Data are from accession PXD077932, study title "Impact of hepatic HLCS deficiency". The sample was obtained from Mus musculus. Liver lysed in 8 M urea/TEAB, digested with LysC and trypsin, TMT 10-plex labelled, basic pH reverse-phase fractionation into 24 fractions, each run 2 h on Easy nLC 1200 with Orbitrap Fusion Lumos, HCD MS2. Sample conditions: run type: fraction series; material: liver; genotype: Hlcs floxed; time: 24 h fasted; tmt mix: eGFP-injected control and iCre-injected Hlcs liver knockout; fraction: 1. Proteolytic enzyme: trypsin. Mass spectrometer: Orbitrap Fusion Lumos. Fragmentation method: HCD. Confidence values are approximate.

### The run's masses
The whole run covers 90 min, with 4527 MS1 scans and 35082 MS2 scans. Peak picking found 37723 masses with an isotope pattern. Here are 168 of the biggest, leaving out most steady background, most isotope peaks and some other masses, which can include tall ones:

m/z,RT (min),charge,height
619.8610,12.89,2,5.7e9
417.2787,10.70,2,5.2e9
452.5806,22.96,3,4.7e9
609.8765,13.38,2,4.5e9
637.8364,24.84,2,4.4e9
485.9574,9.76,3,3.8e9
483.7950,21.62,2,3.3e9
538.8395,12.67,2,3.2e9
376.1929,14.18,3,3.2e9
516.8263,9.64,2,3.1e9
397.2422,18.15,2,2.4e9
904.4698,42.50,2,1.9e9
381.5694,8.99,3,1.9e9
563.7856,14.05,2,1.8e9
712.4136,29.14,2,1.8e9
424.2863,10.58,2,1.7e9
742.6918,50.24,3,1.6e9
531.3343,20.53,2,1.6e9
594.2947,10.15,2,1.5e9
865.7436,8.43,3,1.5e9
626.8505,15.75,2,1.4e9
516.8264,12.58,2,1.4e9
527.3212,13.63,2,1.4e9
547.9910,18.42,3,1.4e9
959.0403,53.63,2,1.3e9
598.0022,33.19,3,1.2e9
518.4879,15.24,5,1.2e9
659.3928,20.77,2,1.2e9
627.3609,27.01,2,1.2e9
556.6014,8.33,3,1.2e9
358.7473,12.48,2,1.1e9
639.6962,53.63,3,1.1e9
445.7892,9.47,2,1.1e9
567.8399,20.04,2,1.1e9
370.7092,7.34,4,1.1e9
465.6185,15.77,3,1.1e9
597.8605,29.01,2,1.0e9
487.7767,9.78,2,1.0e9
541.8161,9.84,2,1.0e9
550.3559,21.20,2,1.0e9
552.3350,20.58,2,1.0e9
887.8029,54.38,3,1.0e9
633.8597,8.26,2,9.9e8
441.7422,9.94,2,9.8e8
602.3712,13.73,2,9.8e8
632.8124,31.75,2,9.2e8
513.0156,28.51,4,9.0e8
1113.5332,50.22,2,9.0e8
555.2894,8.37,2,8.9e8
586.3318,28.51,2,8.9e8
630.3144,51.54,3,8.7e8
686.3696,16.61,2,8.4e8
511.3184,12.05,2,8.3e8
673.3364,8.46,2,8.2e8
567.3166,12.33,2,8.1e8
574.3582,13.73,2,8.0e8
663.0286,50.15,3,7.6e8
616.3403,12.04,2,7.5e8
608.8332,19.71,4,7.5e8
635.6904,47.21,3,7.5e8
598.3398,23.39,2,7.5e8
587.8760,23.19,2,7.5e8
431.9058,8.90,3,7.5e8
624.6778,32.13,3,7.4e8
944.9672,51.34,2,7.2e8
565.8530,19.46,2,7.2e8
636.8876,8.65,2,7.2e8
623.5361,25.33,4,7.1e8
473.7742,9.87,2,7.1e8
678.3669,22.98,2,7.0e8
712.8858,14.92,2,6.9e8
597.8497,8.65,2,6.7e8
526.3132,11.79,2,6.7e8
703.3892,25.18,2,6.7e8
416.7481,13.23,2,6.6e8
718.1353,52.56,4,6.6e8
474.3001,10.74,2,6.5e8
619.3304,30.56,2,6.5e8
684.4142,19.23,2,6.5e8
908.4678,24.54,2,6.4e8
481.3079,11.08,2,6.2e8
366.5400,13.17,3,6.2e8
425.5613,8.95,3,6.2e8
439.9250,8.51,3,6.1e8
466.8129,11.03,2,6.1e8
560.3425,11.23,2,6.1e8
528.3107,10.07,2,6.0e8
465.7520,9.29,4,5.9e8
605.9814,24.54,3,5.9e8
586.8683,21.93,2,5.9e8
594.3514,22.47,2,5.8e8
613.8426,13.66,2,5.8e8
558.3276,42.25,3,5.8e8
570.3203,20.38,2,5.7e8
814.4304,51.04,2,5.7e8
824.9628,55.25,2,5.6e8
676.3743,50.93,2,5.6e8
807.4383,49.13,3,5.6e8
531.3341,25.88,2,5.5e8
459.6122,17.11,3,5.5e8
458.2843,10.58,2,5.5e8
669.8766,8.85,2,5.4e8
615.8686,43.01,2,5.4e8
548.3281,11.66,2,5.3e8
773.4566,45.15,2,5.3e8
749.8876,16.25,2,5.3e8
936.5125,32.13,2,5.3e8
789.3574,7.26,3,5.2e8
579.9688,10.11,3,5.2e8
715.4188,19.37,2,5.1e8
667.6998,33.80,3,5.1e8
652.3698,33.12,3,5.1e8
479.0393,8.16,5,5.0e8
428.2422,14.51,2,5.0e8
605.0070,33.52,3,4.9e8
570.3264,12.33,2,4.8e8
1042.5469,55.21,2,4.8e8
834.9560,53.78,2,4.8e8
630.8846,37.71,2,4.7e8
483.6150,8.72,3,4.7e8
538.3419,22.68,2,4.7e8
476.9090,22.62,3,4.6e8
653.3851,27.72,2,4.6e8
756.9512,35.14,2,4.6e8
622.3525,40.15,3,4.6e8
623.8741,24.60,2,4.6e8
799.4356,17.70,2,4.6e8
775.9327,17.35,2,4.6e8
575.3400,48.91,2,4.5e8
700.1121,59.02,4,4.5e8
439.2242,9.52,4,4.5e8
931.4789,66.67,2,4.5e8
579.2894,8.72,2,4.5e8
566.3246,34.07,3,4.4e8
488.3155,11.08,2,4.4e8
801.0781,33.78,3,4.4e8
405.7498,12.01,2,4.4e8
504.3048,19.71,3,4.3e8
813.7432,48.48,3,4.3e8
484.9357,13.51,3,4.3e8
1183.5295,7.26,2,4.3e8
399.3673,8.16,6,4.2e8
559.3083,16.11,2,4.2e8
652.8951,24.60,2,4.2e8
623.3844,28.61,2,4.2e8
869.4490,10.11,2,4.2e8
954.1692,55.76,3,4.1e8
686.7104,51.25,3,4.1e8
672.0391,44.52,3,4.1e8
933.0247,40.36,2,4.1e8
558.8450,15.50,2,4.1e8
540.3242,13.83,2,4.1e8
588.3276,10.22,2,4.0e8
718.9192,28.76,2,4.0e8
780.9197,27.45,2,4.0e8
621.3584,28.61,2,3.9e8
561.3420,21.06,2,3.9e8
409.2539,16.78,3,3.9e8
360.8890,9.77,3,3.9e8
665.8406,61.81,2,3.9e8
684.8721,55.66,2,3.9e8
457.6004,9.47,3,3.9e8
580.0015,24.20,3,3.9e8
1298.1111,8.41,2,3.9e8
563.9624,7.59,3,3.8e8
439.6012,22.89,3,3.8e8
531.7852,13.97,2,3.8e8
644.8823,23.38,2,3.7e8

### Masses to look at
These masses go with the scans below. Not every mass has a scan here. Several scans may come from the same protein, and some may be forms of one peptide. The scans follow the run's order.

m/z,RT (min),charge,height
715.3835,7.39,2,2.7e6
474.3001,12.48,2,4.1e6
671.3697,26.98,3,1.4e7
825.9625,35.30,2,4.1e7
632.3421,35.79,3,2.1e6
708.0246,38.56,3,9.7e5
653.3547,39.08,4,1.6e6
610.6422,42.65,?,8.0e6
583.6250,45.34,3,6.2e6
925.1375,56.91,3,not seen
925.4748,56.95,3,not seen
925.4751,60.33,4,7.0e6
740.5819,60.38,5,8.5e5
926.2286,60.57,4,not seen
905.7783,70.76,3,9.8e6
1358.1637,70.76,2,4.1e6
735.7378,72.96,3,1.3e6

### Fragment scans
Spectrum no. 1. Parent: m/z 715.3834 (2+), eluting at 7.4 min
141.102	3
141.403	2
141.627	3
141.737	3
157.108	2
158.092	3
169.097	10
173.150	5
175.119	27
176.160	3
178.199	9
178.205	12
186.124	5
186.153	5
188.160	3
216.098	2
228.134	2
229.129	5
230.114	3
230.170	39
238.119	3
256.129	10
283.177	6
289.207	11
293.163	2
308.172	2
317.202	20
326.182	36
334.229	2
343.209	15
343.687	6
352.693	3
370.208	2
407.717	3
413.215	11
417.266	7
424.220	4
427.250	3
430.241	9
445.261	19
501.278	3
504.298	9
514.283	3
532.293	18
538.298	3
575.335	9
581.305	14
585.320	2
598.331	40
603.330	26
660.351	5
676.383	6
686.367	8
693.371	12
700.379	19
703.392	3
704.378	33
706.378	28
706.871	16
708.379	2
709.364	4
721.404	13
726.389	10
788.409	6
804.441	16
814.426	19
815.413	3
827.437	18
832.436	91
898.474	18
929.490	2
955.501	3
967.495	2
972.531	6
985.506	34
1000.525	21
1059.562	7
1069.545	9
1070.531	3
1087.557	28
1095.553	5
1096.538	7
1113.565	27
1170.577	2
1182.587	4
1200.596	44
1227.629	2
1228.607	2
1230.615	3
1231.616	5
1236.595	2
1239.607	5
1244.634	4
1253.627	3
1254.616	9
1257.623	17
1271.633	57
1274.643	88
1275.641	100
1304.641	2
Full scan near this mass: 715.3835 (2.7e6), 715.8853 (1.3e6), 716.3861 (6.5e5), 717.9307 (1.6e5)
Ion assignments: internal PA-CO (141.10), y1-H2O (157.11), y1-NH3 (158.09), internal PA (169.10), y1 (175.12), internal QS (216.10), y2-NH3 (229.13), internal TQ (230.11), cleaved tag (230.17), internal PAS-H2O (238.12), internal PAS (256.13), a1 (289.21), b1 (317.20), y3-NH3 (326.18), y3 (343.21), y4-NH3 (413.22), a2 (417.27), internal PASPA (424.22), b2-H2O (427.25), y4 (430.24), b2 (445.26), y5 (501.28), a3 (504.30), b3-H2O (514.28), b3 (532.29), a4 (575.34), y6-NH3 (581.31), b4-H2O (585.32), y6 (598.33), b4 (603.33), a5 (676.38), b5-H2O (686.37), b5 (704.38), prec-H2O 2+ (706.38), prec-NH3 2+ (706.87), y7-H2O (708.38), y7-NH3 (709.36), y7 (726.39), a6 (804.44), b6-H2O (814.43), b6-NH3 (815.41), y8 (827.44), b6 (832.44), y9 (898.47), b7 (929.49), y10-H2O (967.50), a8 (972.53), y10 (985.51), b8 (1000.53), a9 (1059.56), b9-H2O (1069.55), b9-NH3 (1070.53), b9 (1087.56), y11-H2O (1095.55), y11-NH3 (1096.54), y11 (1113.57)
Best match: [TMT6plex]-SQSATQPASPAR, secure, 99%
Protein: Alpha-ketoglutarate-dependent dioxygenase alkB homolog 3 (Alkbh3, Q8K1E6)

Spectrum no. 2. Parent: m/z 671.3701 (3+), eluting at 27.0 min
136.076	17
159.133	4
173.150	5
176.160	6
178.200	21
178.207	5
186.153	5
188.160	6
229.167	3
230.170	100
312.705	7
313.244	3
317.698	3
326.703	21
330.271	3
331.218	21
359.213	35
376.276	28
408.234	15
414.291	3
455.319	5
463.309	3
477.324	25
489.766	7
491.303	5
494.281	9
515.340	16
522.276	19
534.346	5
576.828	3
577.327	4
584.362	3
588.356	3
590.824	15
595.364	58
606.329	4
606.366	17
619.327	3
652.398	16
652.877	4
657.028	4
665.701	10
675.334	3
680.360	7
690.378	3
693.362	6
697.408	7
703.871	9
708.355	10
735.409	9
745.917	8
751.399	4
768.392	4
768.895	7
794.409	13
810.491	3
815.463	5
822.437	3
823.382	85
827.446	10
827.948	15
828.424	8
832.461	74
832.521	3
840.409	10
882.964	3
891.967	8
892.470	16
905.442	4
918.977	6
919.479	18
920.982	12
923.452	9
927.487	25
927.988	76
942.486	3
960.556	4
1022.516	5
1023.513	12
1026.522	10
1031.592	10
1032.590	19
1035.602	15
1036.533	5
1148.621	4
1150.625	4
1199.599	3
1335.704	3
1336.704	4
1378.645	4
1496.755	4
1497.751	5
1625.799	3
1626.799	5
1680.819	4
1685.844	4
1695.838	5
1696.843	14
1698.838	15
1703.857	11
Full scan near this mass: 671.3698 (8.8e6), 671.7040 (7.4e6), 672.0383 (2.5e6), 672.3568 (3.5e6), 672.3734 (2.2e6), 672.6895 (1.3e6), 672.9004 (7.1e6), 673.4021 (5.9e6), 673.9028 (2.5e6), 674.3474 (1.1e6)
Ion assignments: imm Y (136.08), cleaved tag (230.17), a1 (331.22), b1 (359.21), y1 (376.28), y2 (477.32), a2 (494.28), b2 (522.28), internal K[TMT6plex]PE (584.36), y3-H2O (588.36), b5 2+ (590.82), y6 2+ (595.36), y3 (606.37), y7 2+ (652.88), a3 (680.36), b7 2+ (703.87), b3 (708.36), y4 (735.41), y8 2+ (745.92), b8 2+ (768.39), b8 2+ isotope (768.90), internal YWDK[TMT6plex] (822.44), b4 (823.38), y9 2+ (827.45), y9 2+ isotope (827.95), y5 (832.46)
Best match: [TMT6plex]-EYWDK[TMT6plex]PEETK[TMT6plex], secure, 99%
Protein: Malonate--CoA ligase ACSF3, mitochondrial (Acsf3, Q3URE1)

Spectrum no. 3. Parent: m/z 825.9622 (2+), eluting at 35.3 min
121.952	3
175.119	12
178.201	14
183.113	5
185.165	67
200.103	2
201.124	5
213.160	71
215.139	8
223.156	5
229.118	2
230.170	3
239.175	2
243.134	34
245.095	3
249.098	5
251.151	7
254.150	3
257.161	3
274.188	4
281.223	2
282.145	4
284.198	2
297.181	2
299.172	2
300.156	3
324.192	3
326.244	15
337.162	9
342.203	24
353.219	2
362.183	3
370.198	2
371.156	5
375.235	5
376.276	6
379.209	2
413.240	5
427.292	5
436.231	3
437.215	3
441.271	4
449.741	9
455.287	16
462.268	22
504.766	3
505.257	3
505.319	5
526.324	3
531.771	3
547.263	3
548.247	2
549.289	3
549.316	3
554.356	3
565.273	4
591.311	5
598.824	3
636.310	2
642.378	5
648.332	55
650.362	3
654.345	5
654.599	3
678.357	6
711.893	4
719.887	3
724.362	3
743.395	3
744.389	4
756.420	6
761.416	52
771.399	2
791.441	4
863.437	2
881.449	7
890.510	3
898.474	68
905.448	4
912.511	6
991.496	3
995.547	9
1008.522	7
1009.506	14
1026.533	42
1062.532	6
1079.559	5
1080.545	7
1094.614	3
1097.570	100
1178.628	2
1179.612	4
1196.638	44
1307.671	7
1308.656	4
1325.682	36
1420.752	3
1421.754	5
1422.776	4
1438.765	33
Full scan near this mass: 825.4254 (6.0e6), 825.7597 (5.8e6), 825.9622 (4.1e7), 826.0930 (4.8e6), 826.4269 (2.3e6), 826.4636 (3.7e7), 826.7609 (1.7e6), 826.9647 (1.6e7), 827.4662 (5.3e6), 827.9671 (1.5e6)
Ion assignments: none made
Best match: not identified

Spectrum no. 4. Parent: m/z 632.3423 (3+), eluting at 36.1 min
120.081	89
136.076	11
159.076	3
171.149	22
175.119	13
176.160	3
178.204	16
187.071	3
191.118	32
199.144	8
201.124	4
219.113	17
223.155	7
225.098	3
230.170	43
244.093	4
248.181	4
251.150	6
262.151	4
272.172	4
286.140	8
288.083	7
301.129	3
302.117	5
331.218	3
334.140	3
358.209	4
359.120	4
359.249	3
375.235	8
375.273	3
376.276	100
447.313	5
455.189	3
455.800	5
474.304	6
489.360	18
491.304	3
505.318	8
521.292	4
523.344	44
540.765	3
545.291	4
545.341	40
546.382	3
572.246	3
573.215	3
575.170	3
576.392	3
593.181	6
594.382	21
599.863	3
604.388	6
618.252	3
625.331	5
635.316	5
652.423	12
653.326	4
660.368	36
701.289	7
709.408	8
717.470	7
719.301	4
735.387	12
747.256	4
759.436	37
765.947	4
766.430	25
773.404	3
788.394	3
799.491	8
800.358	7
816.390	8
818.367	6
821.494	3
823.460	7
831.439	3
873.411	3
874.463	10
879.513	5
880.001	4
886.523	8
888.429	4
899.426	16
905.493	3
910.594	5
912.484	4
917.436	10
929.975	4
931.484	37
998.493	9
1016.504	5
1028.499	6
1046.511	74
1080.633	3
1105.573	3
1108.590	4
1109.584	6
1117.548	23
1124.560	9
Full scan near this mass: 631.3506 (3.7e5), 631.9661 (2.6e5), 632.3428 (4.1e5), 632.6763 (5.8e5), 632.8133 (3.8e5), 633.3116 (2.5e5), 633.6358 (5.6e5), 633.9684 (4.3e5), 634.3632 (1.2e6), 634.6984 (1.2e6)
Ion assignments: imm F (120.08), imm Y (136.08), a2 (171.15), b2 (199.14), cleaved tag (230.17), internal GDA (244.09), internal LGD (286.14), internal DAF (334.14), y1-NH3 (359.25), y1 (376.28), internal ETSH (455.19), y2 (523.34), y3 (594.38), a6 (625.33), b6-H2O (635.32), b6 (653.33), y4 (709.41), y5 (766.43), a7 (788.39), b7 (816.39), y6 (879.51), b8-H2O (899.43), b8 (917.44), b9-H2O (998.49), b9 (1016.50)
Best match: VVETSHYTVLGDAFK[TMT6plex], secure, 99%
Protein: Antiviral innate immune response receptor RIG-I (Rigi, Q6Q899)

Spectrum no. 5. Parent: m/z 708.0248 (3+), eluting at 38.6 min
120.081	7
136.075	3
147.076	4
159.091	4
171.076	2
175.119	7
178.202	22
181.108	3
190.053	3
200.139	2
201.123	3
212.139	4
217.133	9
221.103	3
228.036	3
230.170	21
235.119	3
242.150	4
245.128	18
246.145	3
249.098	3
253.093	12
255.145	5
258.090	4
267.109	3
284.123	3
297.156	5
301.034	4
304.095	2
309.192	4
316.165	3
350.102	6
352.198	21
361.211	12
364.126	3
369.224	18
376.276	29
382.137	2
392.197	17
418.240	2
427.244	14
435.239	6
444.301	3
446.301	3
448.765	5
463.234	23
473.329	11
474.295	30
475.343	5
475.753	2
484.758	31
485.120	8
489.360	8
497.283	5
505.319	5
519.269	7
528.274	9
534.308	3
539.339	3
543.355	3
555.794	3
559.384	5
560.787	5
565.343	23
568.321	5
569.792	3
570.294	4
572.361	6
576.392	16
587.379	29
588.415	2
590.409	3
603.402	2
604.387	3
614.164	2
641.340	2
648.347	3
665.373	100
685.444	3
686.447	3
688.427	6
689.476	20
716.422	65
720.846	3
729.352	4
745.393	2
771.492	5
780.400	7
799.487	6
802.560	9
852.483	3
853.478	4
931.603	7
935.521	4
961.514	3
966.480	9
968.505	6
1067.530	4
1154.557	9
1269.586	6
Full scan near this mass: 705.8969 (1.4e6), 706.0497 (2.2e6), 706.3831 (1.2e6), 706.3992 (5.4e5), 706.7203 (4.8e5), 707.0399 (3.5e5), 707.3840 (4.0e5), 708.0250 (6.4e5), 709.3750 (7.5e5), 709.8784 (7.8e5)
Ion assignments: imm W (159.09), y1 (175.12), cleaved tag (230.17), internal EH-H2O (249.10), internal HD (253.09), y2-NH3 (255.15), internal EH (267.11), internal DPA (284.12), internal PAQ (297.16), y3-NH3 (352.20), b1 (361.21), internal EHD-H2O (364.13), y3 (369.22), internal EHD (382.14), b5-H2O 2+ (418.24), b5 2+ (427.24), a2 (446.30), b2 (474.30), b6-H2O 2+ (475.75), b6 2+ (484.76), y4 (497.28), b7-H2O 2+ (519.27), b7 2+ (528.27), a3 (559.38), y5 (568.32), b8-H2O 2+ (569.79), b8-H2O 2+ isotope (570.29), b3 (587.38), y6-NH3 (648.35), y6 (665.37), a4 (688.43), b4 (716.42), b10 2+ (729.35), y7 (780.40), b5 (853.48), y8 (966.48), b6 (968.51), y9 (1067.53), y10 (1154.56), y11 (1269.59)
Best match: [TMT6plex]-MLIEHDSTWDPAQPPR, secure, 99%
Protein: a variant or close relative of Cytochrome P450 2D26 (Cyp2d26, Q8CIM7)

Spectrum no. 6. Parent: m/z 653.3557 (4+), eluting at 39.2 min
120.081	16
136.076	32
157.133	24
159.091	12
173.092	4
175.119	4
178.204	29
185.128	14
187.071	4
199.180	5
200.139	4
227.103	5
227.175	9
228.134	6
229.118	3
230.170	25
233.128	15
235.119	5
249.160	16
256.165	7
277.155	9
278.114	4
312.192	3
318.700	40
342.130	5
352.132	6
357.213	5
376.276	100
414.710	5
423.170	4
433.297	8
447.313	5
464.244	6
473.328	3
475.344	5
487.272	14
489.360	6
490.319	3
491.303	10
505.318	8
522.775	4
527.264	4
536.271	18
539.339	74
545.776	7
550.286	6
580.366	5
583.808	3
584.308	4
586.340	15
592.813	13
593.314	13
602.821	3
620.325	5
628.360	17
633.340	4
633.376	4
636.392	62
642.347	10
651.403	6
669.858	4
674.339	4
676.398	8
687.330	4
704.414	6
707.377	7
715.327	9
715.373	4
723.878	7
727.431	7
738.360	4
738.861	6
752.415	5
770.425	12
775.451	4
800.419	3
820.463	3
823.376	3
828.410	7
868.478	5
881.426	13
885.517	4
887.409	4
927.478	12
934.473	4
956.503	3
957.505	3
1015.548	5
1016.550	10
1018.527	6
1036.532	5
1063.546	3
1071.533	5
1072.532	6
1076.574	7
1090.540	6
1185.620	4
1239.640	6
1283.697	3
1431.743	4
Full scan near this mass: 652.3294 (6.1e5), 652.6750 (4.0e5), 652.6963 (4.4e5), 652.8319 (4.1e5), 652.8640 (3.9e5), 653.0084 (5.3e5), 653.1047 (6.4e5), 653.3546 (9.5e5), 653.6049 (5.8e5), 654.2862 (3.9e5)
Ion assignments: none made
Best match: no confident match

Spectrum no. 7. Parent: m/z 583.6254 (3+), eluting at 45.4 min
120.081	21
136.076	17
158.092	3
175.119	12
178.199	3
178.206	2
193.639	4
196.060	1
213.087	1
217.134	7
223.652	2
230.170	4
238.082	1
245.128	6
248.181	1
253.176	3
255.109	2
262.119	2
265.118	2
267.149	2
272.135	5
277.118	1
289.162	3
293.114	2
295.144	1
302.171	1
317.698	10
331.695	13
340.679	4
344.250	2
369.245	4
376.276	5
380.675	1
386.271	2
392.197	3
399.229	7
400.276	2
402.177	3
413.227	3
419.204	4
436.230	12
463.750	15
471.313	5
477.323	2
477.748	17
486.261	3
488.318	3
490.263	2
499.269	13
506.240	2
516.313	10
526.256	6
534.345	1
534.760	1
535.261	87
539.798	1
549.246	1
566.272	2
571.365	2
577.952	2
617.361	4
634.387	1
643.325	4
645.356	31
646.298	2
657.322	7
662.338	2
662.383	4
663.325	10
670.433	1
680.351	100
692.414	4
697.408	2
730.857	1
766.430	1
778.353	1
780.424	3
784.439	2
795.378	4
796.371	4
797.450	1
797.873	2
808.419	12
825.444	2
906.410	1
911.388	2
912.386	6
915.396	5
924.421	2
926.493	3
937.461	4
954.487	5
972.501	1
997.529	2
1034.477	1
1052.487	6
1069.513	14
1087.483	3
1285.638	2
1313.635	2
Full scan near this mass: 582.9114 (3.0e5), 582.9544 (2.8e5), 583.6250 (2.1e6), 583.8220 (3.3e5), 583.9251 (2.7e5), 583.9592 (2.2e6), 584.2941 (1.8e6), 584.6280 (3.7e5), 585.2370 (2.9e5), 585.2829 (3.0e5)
Ion assignments: imm F (120.08), imm Y (136.08), y1-NH3 (158.09), y1 (175.12), b1 2+ (193.64), internal DP (213.09), internal PF-CO (217.13), cleaved tag (230.17), internal PF (245.13), internal FN (262.12), internal EY-CO (265.12), internal FF-CO (267.15), y2-NH3 (272.14), internal FE (277.12), y2 (289.16), internal EY (293.11), internal FF (295.14), b3 2+ (331.70), y5 2+ (340.68), b1 (386.27), internal PFF (392.20), b4 2+ (413.23), y3-NH3 (419.20), y3 (436.23), b5 2+ (477.75), internal PFFN (506.24), b2-NH3 (516.31), b6-H2O 2+ (526.26), b6 2+ (535.26), y4-NH3 (566.27), prec-NH3 3+ (577.95), a3 (634.39), b3-NH3 (645.36), b8 2+ (657.32), b3 (662.38), y5-NH3 (663.33), y5 (680.35), b9 2+ (730.86), y6-NH3 (778.35), y6 (795.38), a4 (797.45), b4-NH3 (808.42), b4 (825.44), y7-H2O (906.41), y7 (924.42), a5 (926.49), b5-NH3 (937.46), b5 (954.49), b6-NH3 (1052.49), b6 (1069.51), y8 (1087.48), a8 (1285.64), b8 (1313.64)
Best match: [TMT6plex]-RFEYEDPFFNR, secure, 99%
Protein: Cytochrome P450 2D26 (Cyp2d26, Q8CIM7)

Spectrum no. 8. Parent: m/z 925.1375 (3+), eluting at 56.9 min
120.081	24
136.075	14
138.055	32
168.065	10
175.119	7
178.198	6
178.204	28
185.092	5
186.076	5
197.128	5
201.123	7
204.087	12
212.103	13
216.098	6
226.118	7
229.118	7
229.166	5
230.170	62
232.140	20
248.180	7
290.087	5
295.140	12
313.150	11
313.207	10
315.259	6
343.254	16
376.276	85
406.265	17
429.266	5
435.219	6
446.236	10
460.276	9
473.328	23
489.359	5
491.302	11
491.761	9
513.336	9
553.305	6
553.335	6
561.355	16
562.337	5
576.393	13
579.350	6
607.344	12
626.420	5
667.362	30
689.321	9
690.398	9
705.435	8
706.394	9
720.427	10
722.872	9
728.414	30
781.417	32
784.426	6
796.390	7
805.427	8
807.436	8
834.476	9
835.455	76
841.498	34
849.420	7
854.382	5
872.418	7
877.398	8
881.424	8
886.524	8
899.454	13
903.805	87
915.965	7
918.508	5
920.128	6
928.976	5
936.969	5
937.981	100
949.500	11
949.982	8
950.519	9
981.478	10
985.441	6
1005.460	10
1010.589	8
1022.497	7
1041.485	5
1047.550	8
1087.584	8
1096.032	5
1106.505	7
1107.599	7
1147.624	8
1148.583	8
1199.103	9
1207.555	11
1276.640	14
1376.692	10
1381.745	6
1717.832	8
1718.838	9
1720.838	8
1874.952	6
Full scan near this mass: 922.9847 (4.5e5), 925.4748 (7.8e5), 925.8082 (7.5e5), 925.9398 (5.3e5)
Ion assignments: imm F (120.08), cleaved tag (230.17), y1 (376.28), b2-CH4SO (460.28), y7 2+ (553.31), y3 (576.39), b3-CH4SO (607.34), y9 2+ (667.36), y4 (705.44), b4-CH4SO (720.43), y11 2+ (781.42), b4 (784.43), y5 (834.48), b5-CH4SO (835.46), b5 (899.45), prec-CH4SO 3+ (903.81), y14-H2O 2+ (928.98), y14 2+ (937.98), y6 (949.50), b8-CH4SO (1148.58), y18 2+ (1199.10), b10-CH4SO (1376.69), y14 (1874.95)
Best match: [TMT6plex]-M[Oxidation]FFLDPTDLDVERDEETVK[TMT6plex], secure, 99%
Protein: Serine/threonine-protein kinase D3 (Prkd3, Q8K1Y2)

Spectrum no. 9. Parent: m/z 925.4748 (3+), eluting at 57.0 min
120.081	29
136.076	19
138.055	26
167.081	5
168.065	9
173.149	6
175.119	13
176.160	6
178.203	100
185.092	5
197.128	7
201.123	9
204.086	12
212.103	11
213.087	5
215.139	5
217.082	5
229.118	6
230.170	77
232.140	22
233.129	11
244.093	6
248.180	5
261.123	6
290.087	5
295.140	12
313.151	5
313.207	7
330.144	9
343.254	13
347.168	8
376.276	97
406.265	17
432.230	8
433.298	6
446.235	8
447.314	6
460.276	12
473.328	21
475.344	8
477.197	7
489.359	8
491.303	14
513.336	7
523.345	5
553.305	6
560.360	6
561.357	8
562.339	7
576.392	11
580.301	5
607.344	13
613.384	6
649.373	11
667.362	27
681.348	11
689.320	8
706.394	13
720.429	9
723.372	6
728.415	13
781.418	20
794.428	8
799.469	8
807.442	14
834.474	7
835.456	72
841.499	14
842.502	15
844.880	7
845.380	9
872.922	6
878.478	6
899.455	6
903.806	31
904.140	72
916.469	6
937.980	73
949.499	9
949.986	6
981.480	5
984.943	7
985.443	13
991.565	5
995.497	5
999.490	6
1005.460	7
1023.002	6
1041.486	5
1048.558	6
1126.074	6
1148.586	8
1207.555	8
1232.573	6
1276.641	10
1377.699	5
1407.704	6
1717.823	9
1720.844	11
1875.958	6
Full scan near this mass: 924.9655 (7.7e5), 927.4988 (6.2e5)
Ion assignments: imm F (120.08), cleaved tag (230.17), y1 (376.28), b2-CH4SO (460.28), y2 (475.34), y7 2+ (553.31), y3 (576.39), b3-CH4SO (607.34), y9 2+ (667.36), b4-CH4SO (720.43), y11 2+ (781.42), y5 (834.47), b5-CH4SO (835.46), b5 (899.46), prec-CH4SO 3+ (903.81), prec-CH4SO 3+ isotope (904.14), y14 2+ (937.98), y6 (949.50), y15 2+ (995.50), b8-CH4SO (1148.59)
Best match: [TMT6plex]-M[Oxidation]FFLDPTDLDVERDEETVK[TMT6plex] as its M+1 isotope, secure, 99%
Protein: Serine/threonine-protein kinase D3 (Prkd3, Q8K1Y2)

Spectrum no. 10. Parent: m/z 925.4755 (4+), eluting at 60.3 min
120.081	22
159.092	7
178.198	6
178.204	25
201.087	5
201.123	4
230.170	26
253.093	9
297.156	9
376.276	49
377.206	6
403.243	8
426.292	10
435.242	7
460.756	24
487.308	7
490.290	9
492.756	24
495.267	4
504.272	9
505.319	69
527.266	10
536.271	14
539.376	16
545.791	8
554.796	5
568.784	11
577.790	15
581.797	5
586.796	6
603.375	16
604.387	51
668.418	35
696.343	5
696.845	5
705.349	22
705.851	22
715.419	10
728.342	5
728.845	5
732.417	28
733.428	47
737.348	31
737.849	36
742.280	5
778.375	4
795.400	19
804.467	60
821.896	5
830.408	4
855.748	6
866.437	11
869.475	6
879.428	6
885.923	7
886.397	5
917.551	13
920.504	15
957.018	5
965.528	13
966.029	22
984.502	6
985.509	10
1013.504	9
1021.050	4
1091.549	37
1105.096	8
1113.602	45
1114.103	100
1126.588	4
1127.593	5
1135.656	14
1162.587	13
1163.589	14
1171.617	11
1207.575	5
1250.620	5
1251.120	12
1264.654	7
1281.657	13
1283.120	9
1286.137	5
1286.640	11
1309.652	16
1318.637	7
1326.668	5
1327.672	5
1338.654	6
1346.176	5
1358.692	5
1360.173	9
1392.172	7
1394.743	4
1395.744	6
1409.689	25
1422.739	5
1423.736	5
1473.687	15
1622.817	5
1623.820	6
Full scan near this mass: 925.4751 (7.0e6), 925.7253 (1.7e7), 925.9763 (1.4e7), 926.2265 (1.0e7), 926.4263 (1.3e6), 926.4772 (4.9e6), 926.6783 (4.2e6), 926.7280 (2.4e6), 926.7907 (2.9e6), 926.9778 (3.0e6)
Ion assignments: imm F (120.08), imm W (159.09), internal AE (201.09), cleaved tag (230.17), internal HD (253.09), internal PAQ (297.16), y1 (376.28), b1 (377.21), b2-CH4SO (426.29), b5 2+ (435.24), y2-H2O (487.31), b2 (490.29), b6 2+ (492.76), y2 (505.32), b7-H2O 2+ (527.27), b7 2+ (536.27), b3-CH4SO (539.38), b8-H2O 2+ (577.79), b8 2+ (586.80), b3 (603.38), y3 (604.39), b4-CH4SO (668.42), y4-H2O (715.42), b10-H2O 2+ (728.34), b10-H2O 2+ isotope (728.85), b4 (732.42), y4 (733.43), b10 2+ (737.35), b10 2+ isotope (737.85), y5 (804.47), b5 (869.48), y6 (917.55), b6-CH4SO (920.50), y15-NH3 2+ (957.02), y15 2+ (965.53), y15 2+ isotope (966.03), b6 (984.50), y16-NH3 2+ (1021.05), y18-NH3 2+ (1105.10), y18 2+ (1113.60), y18 2+ isotope (1114.10), y8 (1135.66), b10-CH4SO (1409.69), b10 (1473.69)
Best match: [TMT6plex]-M[Oxidation]LIEHDSTWDPAQPPRDLTDAFLAEVEK[TMT6plex], secure, 99%
Protein: a variant or close relative of Cytochrome P450 2D26 (Cyp2d26, Q8CIM7)

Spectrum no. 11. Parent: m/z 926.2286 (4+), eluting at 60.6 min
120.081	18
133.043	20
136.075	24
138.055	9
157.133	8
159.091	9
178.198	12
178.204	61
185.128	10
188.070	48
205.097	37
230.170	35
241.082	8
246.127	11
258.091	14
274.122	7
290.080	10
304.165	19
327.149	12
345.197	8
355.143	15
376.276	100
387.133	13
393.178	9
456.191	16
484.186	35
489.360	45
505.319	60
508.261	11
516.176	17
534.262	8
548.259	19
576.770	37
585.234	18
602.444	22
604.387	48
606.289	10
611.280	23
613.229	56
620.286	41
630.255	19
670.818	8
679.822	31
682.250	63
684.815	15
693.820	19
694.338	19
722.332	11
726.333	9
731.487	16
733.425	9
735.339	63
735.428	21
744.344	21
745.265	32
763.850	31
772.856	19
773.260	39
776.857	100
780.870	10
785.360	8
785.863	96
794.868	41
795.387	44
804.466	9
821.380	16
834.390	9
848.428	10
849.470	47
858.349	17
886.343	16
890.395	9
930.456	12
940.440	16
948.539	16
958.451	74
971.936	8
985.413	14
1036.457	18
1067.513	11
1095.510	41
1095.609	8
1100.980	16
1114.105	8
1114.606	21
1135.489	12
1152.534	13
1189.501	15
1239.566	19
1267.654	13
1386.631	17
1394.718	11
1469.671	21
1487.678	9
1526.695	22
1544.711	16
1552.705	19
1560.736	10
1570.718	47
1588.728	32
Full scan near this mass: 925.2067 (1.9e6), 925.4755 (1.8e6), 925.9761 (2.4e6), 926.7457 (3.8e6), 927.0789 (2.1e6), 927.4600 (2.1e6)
Ion assignments: imm F (120.08), imm W (159.09), cleaved tag (230.17), y1 (376.28), y2 (505.32), y3 (604.39), b9-H2O 2+ (670.82), b9 2+ (679.82), y4 (733.43), b11-H2O 2+ (776.86), b11 2+ (785.86), y5 (804.47), b12 2+ (821.38), b11-H2O (1552.71), b11 (1570.72)
Best match: [TMT6plex]-M[Oxidation]LIEHDSTWDPAQPPRDLTDAFLAEVEK[TMT6plex] as its M+3 isotope, favoured, 75% / another sequence or form, outside chance, 25%
Protein: a variant or close relative of Cytochrome P450 2D26 (Cyp2d26, Q8CIM7), if the peptide is right

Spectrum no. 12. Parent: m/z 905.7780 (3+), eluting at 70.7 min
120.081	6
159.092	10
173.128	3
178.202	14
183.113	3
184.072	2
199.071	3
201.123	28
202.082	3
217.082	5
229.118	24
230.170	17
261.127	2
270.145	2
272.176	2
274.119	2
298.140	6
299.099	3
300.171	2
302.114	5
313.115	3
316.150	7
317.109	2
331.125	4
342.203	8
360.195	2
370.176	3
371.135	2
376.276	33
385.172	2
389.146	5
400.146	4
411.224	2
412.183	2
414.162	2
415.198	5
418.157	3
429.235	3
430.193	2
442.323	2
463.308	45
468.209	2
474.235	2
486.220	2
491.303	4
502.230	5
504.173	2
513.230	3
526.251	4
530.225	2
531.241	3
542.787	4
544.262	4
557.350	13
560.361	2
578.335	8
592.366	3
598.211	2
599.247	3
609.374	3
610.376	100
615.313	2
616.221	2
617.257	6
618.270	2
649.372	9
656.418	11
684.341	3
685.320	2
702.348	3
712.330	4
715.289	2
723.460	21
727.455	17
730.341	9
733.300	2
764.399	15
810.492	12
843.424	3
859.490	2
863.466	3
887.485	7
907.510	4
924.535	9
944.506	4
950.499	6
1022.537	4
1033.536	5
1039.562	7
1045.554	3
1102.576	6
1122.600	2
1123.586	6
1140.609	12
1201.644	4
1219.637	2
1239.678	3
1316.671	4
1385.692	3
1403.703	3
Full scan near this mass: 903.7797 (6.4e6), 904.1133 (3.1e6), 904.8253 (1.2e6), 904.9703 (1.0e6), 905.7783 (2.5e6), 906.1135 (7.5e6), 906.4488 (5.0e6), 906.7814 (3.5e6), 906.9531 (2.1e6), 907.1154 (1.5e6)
Ion assignments: imm F (120.08), imm W (159.09), internal NS-H2O (184.07), internal SE-H2O (199.07), a2 (201.12), internal NS (202.08), internal SE (217.08), b2 (229.12), cleaved tag (230.17), internal WL-CO (272.18), internal DW-CO (274.12), internal LSD-H2O (298.14), internal DNS-H2O (299.10), internal WL (300.17), internal DW (302.11), internal TDN-H2O (313.12), internal LSD (316.15), internal DNS (317.11), internal TDN (331.13), b3 (342.20), internal SDW-H2O (371.14), y1 (376.28), internal SDW (389.15), b4-H2O (411.22), internal DWL (415.20), internal TDNS (418.16), b4 (429.24), internal VTDN (430.19), y2 (463.31), internal LSDW (502.23), b5-H2O (526.25), internal DWLD (530.23), b5 (544.26), y3-H2O (592.37), y3 (610.38), a6 (702.35), b6-H2O (712.33), y4 (723.46), b6 (730.34), y5 (810.49), b7 (843.42), y6-NH3 (907.51), y6 (924.54), y7-NH3 (1022.54), y7 (1039.56), y8-H2O (1122.60), y8-NH3 (1123.59), y8 (1140.61), y9 (1239.68)
Best match: DLLSDWLDSTGGSEVTDNSIFSK[TMT6plex], secure, 99%
Protein: Cysteine--tRNA ligase, cytoplasmic (Cars1, Q9ER72)

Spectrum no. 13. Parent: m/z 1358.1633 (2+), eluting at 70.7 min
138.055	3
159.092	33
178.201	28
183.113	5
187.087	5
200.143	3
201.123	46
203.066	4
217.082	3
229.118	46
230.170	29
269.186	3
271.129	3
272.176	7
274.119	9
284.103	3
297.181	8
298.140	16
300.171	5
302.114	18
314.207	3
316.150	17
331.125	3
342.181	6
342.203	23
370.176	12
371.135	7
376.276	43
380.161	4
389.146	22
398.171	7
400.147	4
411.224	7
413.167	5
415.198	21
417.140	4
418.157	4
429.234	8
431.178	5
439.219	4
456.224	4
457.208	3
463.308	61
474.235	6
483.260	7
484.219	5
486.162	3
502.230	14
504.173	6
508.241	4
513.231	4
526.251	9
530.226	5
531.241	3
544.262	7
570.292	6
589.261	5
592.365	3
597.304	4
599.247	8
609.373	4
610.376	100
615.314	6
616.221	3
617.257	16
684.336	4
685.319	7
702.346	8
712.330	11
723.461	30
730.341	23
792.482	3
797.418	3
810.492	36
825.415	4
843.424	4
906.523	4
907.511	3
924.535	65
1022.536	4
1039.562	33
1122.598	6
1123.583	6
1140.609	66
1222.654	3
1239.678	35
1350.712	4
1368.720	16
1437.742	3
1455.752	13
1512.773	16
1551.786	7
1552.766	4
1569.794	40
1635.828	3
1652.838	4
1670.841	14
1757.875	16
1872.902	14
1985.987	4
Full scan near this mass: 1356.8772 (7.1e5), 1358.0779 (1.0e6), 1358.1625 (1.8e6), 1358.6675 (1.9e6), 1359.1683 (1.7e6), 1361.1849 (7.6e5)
The same neutral mass as scan 12, at another charge and at about the same time. Shared peaks include that scan's y2, y3, y4, y5, y6, y7, y8 and y9.
Ion assignments: imm W (159.09), a2 (201.12), internal SD (203.07), internal SE (217.08), b2 (229.12), cleaved tag (230.17), internal WL-CO (272.18), internal DW-CO (274.12), internal LSD-H2O (298.14), internal WL (300.17), internal DW (302.11), a3 (314.21), internal LSD (316.15), internal TDN (331.13), b3 (342.20), internal SDW-H2O (371.14), y1 (376.28), internal SDW (389.15), b4-H2O (411.22), internal DWL (415.20), internal TDNS (418.16), b4 (429.23), y2 (463.31), internal LSDW (502.23), b5-H2O (526.25), internal DWLD (530.23), b5 (544.26), y3-H2O (592.37), y3 (610.38), a6 (702.35), b6-H2O (712.33), y4 (723.46), b6 (730.34), y5-H2O (792.48), y5 (810.49), b7-H2O (825.42), b7 (843.42), y6-H2O (906.52), y6-NH3 (907.51), y6 (924.54), y7-NH3 (1022.54), y7 (1039.56), y8-H2O (1122.60), y8-NH3 (1123.58), y8 (1140.61), y9-NH3 (1222.65), y9 (1239.68), y10-H2O (1350.71), y10 (1368.72), y11-H2O (1437.74), y11 (1455.75), y12 (1512.77), y13-H2O (1551.79), y13-NH3 (1552.77), y13 (1569.79), y14-H2O (1652.84), y14 (1670.84), y15 (1757.88), y16 (1872.90), y17 (1985.99)
Best match: DLLSDWLDSTGGSEVTDNSIFSK[TMT6plex], secure, 99%
Protein: Cysteine--tRNA ligase, cytoplasmic (Cars1, Q9ER72)

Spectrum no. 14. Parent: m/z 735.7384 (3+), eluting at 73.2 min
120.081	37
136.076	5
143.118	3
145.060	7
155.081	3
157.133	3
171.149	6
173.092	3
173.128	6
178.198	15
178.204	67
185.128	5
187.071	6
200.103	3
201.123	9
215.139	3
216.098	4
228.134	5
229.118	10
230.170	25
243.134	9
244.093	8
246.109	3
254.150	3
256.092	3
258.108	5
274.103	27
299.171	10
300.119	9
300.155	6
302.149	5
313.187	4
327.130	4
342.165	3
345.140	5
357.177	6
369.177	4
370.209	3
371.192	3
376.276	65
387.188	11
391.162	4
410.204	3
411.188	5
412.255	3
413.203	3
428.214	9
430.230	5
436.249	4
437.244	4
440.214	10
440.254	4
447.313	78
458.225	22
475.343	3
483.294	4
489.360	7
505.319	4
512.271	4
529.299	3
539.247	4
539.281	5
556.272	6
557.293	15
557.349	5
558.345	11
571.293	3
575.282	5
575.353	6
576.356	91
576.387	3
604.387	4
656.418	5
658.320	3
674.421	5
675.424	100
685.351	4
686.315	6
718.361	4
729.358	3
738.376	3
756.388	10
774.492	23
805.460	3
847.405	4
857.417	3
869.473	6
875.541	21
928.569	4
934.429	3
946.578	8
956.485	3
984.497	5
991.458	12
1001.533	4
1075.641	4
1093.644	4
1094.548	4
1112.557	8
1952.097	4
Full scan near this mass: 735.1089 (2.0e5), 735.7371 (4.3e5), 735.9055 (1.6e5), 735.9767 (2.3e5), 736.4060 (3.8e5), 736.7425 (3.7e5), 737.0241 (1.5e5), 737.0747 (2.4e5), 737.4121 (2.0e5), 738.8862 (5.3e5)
Ion assignments: none made
Best match: not identified

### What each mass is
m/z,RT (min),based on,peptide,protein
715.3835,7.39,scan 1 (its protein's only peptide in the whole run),[TMT6plex]-SQSATQPASPAR,Alkbh3 (rests on one peptide)
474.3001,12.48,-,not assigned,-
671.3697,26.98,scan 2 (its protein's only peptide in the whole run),[TMT6plex]-EYWDK[TMT6plex]PEETK[TMT6plex],Acsf3 (rests on one peptide)
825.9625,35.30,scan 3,not assigned,-
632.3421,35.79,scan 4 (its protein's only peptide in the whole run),VVETSHYTVLGDAFK[TMT6plex],Rigi (rests on one peptide)
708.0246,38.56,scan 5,[TMT6plex]-MLIEHDSTWDPAQPPR,a variant or close relative of Cyp2d26
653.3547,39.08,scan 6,not assigned,-
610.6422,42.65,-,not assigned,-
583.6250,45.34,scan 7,[TMT6plex]-RFEYEDPFFNR,Cyp2d26
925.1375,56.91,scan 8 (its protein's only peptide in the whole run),[TMT6plex]-M[Oxidation]FFLDPTDLDVERDEETVK[TMT6plex],Prkd3 (rests on one peptide)
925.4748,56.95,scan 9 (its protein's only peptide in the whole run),[TMT6plex]-M[Oxidation]FFLDPTDLDVERDEETVK[TMT6plex] as its M+1 isotope,Prkd3 (rests on one peptide)
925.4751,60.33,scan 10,[TMT6plex]-M[Oxidation]LIEHDSTWDPAQPPRDLTDAFLAEVEK[TMT6plex],a variant or close relative of Cyp2d26
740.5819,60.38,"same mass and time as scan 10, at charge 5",[TMT6plex]-M[Oxidation]LIEHDSTWDPAQPPRDLTDAFLAEVEK[TMT6plex],a variant or close relative of Cyp2d26
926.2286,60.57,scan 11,[TMT6plex]-M[Oxidation]LIEHDSTWDPAQPPRDLTDAFLAEVEK[TMT6plex] as its M+3 isotope (uncertain),"a variant or close relative of Cyp2d26, if the peptide is right"
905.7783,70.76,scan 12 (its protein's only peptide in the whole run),DLLSDWLDSTGGSEVTDNSIFSK[TMT6plex],Cars1 (rests on one peptide)
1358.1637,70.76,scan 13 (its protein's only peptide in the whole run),DLLSDWLDSTGGSEVTDNSIFSK[TMT6plex],Cars1 (rests on one peptide)
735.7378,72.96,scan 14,not assigned,-

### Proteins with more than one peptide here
- Scans 5, 7 and 10: 3 peptides of Cytochrome P450 2D26 (Cyp2d26, Q8CIM7) or of its close relatives. Scan 11 may belong here too.